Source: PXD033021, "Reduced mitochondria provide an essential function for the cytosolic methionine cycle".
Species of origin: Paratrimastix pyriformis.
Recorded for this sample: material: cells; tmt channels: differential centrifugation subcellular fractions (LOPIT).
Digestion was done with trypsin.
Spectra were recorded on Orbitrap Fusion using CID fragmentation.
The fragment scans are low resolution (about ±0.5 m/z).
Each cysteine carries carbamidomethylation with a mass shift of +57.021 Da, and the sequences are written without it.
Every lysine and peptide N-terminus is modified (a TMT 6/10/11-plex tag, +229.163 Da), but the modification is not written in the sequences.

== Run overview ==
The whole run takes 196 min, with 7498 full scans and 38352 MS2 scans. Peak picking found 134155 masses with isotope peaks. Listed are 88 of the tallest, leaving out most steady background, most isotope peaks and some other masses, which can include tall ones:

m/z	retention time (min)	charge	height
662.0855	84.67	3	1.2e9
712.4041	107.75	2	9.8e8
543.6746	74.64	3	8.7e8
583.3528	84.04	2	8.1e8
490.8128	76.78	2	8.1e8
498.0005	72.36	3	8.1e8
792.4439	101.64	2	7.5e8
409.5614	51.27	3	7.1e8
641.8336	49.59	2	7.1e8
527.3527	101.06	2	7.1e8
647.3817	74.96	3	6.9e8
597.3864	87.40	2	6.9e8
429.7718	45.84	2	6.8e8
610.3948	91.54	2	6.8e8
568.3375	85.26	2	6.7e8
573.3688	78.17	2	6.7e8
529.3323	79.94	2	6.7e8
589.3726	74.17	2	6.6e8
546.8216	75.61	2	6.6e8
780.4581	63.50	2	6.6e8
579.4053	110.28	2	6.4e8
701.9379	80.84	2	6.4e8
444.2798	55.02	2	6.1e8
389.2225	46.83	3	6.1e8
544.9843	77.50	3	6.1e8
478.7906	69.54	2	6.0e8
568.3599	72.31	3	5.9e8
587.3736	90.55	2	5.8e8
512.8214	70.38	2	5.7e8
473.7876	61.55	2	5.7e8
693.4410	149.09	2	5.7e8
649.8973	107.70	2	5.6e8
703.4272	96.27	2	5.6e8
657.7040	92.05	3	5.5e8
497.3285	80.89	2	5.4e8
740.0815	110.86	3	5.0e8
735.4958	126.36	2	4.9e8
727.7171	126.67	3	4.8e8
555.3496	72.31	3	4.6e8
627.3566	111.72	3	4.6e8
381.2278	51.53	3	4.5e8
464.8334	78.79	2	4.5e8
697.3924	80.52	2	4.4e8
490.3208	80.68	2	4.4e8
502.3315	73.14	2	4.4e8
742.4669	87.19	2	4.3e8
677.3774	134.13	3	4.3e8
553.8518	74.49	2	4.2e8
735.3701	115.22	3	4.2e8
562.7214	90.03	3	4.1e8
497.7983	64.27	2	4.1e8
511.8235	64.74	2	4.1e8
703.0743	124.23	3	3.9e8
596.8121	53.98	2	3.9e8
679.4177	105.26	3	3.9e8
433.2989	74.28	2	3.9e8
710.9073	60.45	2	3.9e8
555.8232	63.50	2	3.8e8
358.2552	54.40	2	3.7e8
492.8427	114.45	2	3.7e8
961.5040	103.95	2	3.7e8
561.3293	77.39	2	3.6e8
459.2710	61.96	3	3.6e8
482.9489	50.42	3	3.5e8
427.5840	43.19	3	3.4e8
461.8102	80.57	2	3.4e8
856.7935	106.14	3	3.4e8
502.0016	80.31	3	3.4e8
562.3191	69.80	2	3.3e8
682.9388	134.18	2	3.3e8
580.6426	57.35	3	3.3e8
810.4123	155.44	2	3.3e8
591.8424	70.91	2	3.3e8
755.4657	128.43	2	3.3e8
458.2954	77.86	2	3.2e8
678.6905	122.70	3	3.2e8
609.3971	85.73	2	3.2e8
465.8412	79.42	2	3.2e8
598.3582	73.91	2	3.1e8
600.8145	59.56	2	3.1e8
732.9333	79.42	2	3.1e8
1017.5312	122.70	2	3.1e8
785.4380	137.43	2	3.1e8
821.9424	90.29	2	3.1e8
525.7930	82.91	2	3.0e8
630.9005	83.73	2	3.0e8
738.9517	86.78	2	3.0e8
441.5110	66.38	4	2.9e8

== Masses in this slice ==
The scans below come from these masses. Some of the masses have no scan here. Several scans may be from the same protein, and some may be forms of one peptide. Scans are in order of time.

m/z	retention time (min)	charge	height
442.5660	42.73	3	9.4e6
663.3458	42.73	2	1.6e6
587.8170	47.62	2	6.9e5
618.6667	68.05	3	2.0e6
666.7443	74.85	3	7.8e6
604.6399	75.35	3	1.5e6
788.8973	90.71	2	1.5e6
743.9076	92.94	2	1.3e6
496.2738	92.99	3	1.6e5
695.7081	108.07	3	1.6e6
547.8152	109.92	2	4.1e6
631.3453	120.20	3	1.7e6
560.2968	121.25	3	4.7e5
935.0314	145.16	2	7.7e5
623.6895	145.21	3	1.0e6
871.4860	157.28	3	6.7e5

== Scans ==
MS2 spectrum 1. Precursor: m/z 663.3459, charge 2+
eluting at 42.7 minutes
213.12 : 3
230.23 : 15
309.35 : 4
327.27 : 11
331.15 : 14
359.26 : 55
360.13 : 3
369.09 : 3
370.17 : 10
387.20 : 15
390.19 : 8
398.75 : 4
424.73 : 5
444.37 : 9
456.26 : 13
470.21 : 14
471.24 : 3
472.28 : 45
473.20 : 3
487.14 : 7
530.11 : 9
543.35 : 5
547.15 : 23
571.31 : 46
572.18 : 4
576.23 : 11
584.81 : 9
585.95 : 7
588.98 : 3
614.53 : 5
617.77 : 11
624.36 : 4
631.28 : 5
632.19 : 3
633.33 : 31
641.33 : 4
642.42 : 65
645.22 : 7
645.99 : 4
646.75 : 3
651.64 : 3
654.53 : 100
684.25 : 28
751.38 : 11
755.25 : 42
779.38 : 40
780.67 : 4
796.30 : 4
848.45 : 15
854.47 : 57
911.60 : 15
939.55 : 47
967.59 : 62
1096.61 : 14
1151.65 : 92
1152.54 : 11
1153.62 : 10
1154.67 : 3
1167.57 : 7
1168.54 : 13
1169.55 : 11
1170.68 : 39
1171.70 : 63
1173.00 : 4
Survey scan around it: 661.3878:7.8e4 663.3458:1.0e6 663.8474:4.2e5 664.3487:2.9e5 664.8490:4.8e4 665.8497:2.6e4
Candidates: {"EIVAHCPDR": "high, 99%"}
Source protein: DEAD-box ATP-dependent RNA helicase 28 (PAPYR_582, A0ABQ8UTZ3)
Marked peaks: 387.20 y3 | 547.15 y4 | 684.25 y5 | 755.25 y6 | 854.47 y7 | 967.59 y8 | 359.26 b1 | 472.28 b2 | 571.31 b3 | 642.42 b4 | 779.38 b5 | 390.19 b5^2 | 939.55 b6 | 470.21 b6^2 | 1151.65 b8 | 370.17 y3-17 | 530.11 y4-17 | 624.36 b4-18 | 331.15 a1 | 444.37 a2 | 543.35 a3 | 751.38 a5 | 654.53 p-18^2 | 360.13 b1 iso1 | 473.20 b2 iso1 | 572.18 b3 iso1 | 1152.54 b8 iso1

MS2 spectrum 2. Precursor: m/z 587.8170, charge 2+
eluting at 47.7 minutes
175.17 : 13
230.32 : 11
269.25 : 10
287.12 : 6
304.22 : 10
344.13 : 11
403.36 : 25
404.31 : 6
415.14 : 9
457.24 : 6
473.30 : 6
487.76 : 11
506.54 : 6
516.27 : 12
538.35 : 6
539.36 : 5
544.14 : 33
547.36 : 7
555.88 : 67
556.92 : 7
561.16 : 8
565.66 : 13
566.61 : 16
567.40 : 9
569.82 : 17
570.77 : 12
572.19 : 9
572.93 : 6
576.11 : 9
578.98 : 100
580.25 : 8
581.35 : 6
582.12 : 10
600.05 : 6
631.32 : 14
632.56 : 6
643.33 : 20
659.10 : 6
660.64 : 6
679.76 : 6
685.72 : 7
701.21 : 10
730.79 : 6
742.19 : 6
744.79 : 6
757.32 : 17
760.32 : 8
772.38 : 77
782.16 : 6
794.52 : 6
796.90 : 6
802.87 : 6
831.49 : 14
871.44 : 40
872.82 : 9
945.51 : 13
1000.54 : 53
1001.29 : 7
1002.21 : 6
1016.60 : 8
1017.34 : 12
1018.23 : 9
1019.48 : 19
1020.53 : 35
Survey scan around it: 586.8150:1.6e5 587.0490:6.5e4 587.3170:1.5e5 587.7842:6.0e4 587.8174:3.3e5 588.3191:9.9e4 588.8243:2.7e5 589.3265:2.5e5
Candidates: {"NAEVEVER": "high, 99%"}
Source protein: DEAD-box ATP-dependent RNA helicase 28 (PAPYR_582, A0ABQ8UTZ3)
Marked peaks: 175.17 y1 | 304.22 y2 | 403.36 y3 | 631.32 y5 | 760.32 y6 | 831.49 y7 | 344.13 b1 | 415.14 b2 | 544.14 b3 | 643.33 b4 | 772.38 b5 | 871.44 b6 | 1000.54 b7 | 287.12 y2-17 | 516.27 a3 | 578.98 p-18^2 | 404.31 y3 iso1

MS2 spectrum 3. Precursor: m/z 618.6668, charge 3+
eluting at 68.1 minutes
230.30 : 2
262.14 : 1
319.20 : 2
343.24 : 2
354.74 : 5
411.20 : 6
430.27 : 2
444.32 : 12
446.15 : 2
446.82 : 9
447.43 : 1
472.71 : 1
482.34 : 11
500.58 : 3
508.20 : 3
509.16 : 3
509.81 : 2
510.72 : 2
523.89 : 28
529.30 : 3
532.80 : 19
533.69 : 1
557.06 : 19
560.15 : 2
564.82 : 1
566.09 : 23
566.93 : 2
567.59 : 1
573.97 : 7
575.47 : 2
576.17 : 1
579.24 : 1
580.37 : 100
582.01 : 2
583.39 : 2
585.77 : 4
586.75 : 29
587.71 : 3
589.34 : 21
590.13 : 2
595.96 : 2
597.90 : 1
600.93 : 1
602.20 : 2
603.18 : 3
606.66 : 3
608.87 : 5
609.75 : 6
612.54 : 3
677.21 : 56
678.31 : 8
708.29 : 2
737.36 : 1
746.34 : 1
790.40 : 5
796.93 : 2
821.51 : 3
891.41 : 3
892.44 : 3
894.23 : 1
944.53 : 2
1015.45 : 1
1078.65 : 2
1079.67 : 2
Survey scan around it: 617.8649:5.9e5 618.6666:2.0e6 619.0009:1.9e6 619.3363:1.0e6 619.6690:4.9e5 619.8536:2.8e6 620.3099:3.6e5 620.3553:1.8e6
Candidates: {"HQAAALAATLGPCTSR": "high, 99%"}
Source protein: Phosphatidylserine synthase (PAPYR_789, A0ABQ8UYB4)
Marked peaks: 677.21 y6 | 790.40 y7 | 891.41 y8 | 573.97 y11^2 | 566.09 b3 | 319.20 b4^2 | 354.74 b5^2 | 821.51 b6 | 411.20 b6^2 | 892.44 b7 | 482.34 b8^2 | 532.80 b9^2 | 589.34 b10^2 | 796.93 b14^2 | 602.20 y5-18 | 603.18 y5-17 | 508.20 y10-18^2 | 523.89 b9-18^2 | 580.37 b10-18^2 | 566.93 b3 iso1 | 678.31 y6 iso1

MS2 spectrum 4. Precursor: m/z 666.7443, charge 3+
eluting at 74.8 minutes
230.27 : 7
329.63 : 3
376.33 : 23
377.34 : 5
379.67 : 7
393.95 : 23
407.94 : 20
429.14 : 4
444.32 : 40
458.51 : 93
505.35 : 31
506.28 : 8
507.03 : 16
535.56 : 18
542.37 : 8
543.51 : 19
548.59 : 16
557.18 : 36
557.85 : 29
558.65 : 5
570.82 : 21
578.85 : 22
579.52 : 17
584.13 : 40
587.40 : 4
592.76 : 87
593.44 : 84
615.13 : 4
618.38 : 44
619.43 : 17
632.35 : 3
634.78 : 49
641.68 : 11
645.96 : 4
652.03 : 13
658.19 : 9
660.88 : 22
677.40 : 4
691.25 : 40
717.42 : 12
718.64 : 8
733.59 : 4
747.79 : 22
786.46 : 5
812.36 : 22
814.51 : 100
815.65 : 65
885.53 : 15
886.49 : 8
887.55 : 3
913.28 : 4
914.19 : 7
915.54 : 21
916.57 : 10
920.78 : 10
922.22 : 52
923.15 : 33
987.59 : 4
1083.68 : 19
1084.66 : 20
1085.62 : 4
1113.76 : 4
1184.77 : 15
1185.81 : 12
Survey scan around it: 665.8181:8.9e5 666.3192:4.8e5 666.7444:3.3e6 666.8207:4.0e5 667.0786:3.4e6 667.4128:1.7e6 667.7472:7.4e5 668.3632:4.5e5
Candidates: {"KAQEPTAPVLEK": "high, 99%"}
Source protein: DEAD-box ATP-dependent RNA helicase 28 (PAPYR_582, A0ABQ8UTZ3)
Marked peaks: 376.33 y1 | 505.35 y2 | 618.38 y3 | 717.42 y4 | 814.51 y5 | 407.94 y5^2 | 885.53 y6 | 1083.68 y8 | 542.37 y8^2 | 587.40 b1 | 329.63 b2^2 | 786.46 b3 | 393.95 b3^2 | 915.54 b4 | 458.51 b4^2 | 507.03 b5^2 | 1113.76 b6 | 557.18 b6^2 | 1184.77 b7 | 592.76 b7^2 | 641.68 b8^2 | 691.25 b9^2 | 747.79 b10^2 | 812.36 b11^2 | 632.35 b8-18^2 | 660.88 p-18^3 | 377.34 y1 iso1 | 506.28 y2 iso1 | 619.43 y3 iso1 | 815.65 y5 iso1 | 886.49 y6 iso1 | 916.57 b4 iso1 | 1185.81 b7 iso1

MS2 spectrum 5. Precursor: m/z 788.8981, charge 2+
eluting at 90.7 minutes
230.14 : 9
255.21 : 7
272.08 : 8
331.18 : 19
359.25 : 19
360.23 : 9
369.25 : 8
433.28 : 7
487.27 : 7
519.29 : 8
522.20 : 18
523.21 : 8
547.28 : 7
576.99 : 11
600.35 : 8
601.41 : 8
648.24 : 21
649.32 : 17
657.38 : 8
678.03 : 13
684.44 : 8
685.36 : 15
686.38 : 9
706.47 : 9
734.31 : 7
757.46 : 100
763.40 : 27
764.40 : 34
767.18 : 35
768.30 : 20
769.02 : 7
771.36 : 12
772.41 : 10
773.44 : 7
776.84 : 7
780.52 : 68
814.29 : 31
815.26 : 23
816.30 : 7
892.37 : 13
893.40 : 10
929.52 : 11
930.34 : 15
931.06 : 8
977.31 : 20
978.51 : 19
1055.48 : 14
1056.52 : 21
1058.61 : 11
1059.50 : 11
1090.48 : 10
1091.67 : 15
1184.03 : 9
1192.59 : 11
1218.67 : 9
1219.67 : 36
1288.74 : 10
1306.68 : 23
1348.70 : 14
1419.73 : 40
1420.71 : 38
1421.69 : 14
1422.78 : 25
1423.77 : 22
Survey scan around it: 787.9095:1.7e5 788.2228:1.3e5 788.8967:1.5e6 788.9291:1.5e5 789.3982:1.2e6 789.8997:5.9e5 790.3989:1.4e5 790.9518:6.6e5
Candidates: {"EYYEYITNPR": "high, 99%"}
Source protein: Phosphatidylserine synthase (PAPYR_789, A0ABQ8UYB4)
Marked peaks: 272.08 y2 | 487.27 y4 | 600.35 y5 | 763.40 y6 | 892.37 y7 | 1055.48 y8 | 1218.67 y9 | 359.25 b1 | 522.20 b2 | 685.36 b3 | 814.29 b4 | 977.31 b5 | 1090.48 b6 | 255.21 y2-17 | 369.25 y3-17 | 519.29 y8-18^2 | 331.18 a1 | 657.38 a3

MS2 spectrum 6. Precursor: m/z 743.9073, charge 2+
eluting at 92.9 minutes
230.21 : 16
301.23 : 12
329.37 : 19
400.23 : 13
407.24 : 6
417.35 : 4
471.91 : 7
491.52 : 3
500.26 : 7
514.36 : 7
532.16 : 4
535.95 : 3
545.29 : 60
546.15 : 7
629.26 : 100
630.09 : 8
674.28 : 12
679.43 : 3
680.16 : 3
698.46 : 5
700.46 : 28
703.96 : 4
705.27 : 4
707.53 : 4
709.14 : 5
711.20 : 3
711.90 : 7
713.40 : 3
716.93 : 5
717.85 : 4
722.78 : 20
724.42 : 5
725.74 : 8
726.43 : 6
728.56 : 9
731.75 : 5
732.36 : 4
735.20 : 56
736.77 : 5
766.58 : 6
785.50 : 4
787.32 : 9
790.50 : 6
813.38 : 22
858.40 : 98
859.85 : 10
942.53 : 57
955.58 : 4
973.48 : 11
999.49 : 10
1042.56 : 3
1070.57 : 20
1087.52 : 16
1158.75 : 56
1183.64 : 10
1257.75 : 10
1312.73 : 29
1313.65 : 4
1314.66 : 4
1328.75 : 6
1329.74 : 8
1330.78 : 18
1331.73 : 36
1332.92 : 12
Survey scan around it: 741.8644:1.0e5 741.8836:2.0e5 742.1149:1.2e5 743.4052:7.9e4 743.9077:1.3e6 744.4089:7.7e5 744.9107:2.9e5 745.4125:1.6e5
Candidates: {"VANDALEGALER": "high, 99%"}
Source protein: A-factor-processing enzyme (PAPYR_3799, A0ABQ8ULK8)
Marked peaks: 417.35 y3 | 545.29 y5 | 674.28 y6 | 787.32 y7 | 858.40 y8 | 973.48 y9 | 1087.52 y10 | 1158.75 y11 | 329.37 b1 | 400.23 b2 | 514.36 b3 | 629.26 b4 | 700.46 b5 | 813.38 b6 | 942.53 b7 | 999.49 b8 | 1070.57 b9 | 1183.64 b10 | 1312.73 b11 | 955.58 y9-18 | 301.23 a1 | 785.50 a6 | 1042.56 a9 | 735.20 p-18^2 | 546.15 y5 iso1 | 630.09 b4 iso1 | 1313.65 b11 iso1

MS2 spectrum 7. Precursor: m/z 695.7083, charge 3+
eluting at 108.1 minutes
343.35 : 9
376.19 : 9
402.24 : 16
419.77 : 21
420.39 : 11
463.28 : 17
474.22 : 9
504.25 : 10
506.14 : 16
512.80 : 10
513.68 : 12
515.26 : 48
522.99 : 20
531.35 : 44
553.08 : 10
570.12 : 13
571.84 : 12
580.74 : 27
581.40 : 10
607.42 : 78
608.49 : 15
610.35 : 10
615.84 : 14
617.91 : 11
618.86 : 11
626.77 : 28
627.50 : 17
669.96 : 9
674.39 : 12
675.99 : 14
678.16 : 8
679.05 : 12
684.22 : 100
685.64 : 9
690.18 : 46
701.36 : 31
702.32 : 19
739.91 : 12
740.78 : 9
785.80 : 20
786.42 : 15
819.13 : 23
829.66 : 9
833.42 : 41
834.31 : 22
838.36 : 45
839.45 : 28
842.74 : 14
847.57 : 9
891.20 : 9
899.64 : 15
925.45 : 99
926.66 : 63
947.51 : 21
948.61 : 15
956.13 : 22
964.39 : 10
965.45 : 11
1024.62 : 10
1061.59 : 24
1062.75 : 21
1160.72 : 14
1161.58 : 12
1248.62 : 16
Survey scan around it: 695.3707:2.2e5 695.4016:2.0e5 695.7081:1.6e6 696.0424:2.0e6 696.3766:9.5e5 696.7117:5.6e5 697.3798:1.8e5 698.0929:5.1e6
Candidates: {"LYTPENNVSHWINIR": "high, 99%"}
Source protein: Phosphatidylserine synthase (PAPYR_789, A0ABQ8UYB4)
Marked peaks: 402.24 y3 | 515.26 y4 | 701.36 y5 | 838.36 y6 | 419.77 y6^2 | 925.45 y7 | 463.28 y7^2 | 1024.62 y8 | 512.80 y8^2 | 570.12 y9^2 | 626.77 y10^2 | 739.91 y12^2 | 343.35 b1 | 607.42 b3 | 833.42 b5 | 1061.59 b7 | 531.35 b7^2 | 1160.72 b8 | 580.74 b8^2 | 785.80 b11^2 | 842.74 b12^2 | 899.64 b13^2 | 956.13 b14^2 | 571.84 b8-18^2 | 608.49 b3 iso1 | 834.31 b5 iso1 | 839.45 y6 iso1 | 1161.58 b8 iso1

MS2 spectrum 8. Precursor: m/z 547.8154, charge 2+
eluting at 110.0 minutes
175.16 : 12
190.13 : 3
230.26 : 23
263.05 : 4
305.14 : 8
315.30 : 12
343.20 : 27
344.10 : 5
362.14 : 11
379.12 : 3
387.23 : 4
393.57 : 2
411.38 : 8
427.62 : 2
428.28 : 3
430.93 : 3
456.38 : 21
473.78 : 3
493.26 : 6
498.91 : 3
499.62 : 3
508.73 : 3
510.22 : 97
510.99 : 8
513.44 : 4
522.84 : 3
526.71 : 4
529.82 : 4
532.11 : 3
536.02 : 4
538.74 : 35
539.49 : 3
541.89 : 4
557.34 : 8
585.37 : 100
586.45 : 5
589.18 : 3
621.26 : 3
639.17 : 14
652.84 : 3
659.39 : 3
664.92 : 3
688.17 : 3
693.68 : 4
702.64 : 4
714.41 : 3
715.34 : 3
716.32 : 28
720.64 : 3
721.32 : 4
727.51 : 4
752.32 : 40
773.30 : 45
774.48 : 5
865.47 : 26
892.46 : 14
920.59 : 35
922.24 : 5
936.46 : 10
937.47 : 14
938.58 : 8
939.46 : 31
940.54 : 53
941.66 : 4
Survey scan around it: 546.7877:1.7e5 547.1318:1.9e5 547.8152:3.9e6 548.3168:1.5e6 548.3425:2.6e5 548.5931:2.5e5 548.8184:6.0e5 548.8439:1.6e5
Candidates: {"LLEMGFR": "high, 99%"}
Source protein: DEAD-box ATP-dependent RNA helicase 28 (PAPYR_582, A0ABQ8UTZ3)
Marked peaks: 175.16 y1 | 379.12 y3 | 510.22 y4 | 639.17 y5 | 752.32 y6 | 343.20 b1 | 456.38 b2 | 585.37 b3 | 716.32 b4 | 773.30 b5 | 920.59 b6 | 305.14 y2-17 | 362.14 y3-17 | 493.26 y4-17 | 621.26 y5-18 | 315.30 a1 | 428.28 a2 | 557.34 a3 | 892.46 a6 | 538.74 p-18^2 | 586.45 b3 iso1 | 774.48 b5 iso1

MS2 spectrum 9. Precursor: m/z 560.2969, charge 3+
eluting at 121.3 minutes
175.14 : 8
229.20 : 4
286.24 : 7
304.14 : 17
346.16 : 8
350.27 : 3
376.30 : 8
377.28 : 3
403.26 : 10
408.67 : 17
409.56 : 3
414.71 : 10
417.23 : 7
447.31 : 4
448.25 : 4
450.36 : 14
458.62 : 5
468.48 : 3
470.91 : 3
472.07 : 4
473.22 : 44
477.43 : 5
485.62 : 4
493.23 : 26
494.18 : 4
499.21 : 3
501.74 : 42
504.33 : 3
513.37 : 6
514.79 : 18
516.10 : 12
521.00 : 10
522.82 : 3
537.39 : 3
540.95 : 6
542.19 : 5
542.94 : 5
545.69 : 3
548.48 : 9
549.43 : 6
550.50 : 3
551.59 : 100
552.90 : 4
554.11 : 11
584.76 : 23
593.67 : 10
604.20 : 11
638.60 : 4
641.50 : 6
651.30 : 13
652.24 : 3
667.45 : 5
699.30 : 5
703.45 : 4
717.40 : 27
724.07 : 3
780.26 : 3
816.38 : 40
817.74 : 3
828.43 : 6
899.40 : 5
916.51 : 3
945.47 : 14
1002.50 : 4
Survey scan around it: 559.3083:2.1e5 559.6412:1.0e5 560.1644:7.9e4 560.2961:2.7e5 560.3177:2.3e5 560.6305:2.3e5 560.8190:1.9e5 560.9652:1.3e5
Candidates: {"AVLWEAESAFNGR": "fairly high, 90%"}
Source protein: Methyltransferase domain-containing protein (PAPYR_4292, A0ABQ8UNI1)
Marked peaks: 175.14 y1 | 346.16 y3 | 493.23 y4 | 651.30 y6 | 780.26 y7 | 513.37 b3 | 699.30 b4 | 828.43 b5 | 414.71 b5^2 | 899.40 b6 | 450.36 b6^2 | 514.79 b7^2 | 593.67 b9^2 | 667.45 b10^2 | 584.76 b9-18^2 | 494.18 y4 iso1 | 652.24 y6 iso1

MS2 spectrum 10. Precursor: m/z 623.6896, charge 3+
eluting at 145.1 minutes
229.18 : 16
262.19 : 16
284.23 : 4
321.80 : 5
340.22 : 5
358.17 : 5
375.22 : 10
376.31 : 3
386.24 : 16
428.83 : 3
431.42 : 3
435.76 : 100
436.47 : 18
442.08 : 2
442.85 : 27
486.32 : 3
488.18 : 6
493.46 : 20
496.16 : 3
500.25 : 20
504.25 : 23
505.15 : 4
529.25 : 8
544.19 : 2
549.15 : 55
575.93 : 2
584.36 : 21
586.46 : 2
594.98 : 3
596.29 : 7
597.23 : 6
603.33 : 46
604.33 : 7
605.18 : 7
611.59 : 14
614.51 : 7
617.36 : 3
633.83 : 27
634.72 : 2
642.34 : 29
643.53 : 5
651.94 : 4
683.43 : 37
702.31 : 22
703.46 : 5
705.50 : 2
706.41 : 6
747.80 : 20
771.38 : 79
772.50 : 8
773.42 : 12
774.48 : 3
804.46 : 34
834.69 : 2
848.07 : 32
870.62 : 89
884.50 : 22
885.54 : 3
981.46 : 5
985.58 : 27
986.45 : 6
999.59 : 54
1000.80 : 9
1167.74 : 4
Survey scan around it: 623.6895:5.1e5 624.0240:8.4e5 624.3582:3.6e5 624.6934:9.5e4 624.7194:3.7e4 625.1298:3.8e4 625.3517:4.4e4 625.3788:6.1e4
Candidates: {"IDALEIDPAVVELSR": "high, 99%"}
Source protein: Methyltransferase domain-containing protein (PAPYR_4292, A0ABQ8UNI1)
Marked peaks: 262.19 y2 | 375.22 y3 | 504.25 y4 | 603.33 y5 | 702.31 y6 | 773.42 y7 | 870.62 y8 | 435.76 y8^2 | 985.58 y9 | 493.46 y9^2 | 706.41 y13^2 | 529.25 b3 | 642.34 b4 | 771.38 b5 | 386.24 b5^2 | 884.50 b6 | 442.85 b6^2 | 999.59 b7 | 500.25 b7^2 | 549.15 b8^2 | 1167.74 b9 | 584.36 b9^2 | 633.83 b10^2 | 683.43 b11^2 | 747.80 b12^2 | 804.46 b13^2 | 848.07 b14^2 | 358.17 y3-17 | 486.32 y4-18 | 376.31 y3 iso1 | 505.15 y4 iso1 | 604.33 y5 iso1 | 643.53 b4 iso1 | 703.46 y6 iso1 | 772.50 b5 iso1 | 774.48 y7 iso1 | 885.54 b6 iso1 | 986.45 y9 iso1

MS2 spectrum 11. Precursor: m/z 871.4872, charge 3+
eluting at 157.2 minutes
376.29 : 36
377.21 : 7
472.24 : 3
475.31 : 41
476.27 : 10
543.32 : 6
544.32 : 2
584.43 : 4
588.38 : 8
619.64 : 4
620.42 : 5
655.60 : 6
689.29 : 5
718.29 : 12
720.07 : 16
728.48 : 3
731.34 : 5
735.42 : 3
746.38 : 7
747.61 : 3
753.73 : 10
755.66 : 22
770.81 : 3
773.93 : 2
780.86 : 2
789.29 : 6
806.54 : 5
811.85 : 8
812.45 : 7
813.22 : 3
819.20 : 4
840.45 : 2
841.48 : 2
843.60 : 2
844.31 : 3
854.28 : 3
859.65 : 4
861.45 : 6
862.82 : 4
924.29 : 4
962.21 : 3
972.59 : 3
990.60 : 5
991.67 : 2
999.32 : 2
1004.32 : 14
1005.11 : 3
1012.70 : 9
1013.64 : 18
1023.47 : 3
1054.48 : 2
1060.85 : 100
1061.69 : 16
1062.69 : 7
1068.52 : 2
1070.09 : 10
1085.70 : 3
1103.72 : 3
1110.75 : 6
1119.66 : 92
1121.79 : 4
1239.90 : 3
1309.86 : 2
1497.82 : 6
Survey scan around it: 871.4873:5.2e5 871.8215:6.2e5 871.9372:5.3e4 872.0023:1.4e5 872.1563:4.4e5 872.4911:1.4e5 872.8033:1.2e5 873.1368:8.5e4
Candidates: unidentified

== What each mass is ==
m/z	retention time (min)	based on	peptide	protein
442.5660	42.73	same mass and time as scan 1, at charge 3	EIVAHCPDR	DEAD-box ATP-dependent RNA helicase 28 (A0ABQ8UTZ3)
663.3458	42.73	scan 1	EIVAHCPDR	DEAD-box ATP-dependent RNA helicase 28 (A0ABQ8UTZ3)
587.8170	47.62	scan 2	NAEVEVER	DEAD-box ATP-dependent RNA helicase 28 (A0ABQ8UTZ3)
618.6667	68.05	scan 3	HQAAALAATLGPCTSR	Phosphatidylserine synthase (A0ABQ8UYB4)
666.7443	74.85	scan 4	KAQEPTAPVLEK	DEAD-box ATP-dependent RNA helicase 28 (A0ABQ8UTZ3)
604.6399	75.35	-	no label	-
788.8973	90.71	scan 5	EYYEYITNPR	Phosphatidylserine synthase (A0ABQ8UYB4)
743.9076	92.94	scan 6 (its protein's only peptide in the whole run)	VANDALEGALER	A-factor-processing enzyme (A0ABQ8ULK8) (rests on one peptide)
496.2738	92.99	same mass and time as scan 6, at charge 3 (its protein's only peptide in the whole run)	VANDALEGALER	A-factor-processing enzyme (A0ABQ8ULK8) (rests on one peptide)
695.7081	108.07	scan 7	LYTPENNVSHWINIR	Phosphatidylserine synthase (A0ABQ8UYB4)
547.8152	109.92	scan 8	LLEMGFR	DEAD-box ATP-dependent RNA helicase 28 (A0ABQ8UTZ3)
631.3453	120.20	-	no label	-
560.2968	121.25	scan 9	AVLWEAESAFNGR	Methyltransferase domain-containing protein (A0ABQ8UNI1)
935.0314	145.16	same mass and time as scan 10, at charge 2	IDALEIDPAVVELSR	Methyltransferase domain-containing protein (A0ABQ8UNI1)
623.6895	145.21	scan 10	IDALEIDPAVVELSR	Methyltransferase domain-containing protein (A0ABQ8UNI1)
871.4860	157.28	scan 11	no label	-

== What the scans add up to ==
- Scans 1, 2, 4 and 8: 4 peptides of DEAD-box ATP-dependent RNA helicase 28 (PAPYR_582, A0ABQ8UTZ3). These scans cover residues 139-150, 373-379, 571-579 and 619-626 of its 813 residues.
- Scans 3, 5 and 7: 3 peptides of Phosphatidylserine synthase (PAPYR_789, A0ABQ8UYB4). These scans cover residues 133-147, 269-284 and 389-398 of its 488 residues.
- Scans 9 and 10: 2 peptides of Methyltransferase domain-containing protein (PAPYR_4292, A0ABQ8UNI1). These scans cover residues 402-414 and 602-616 of its 887 residues.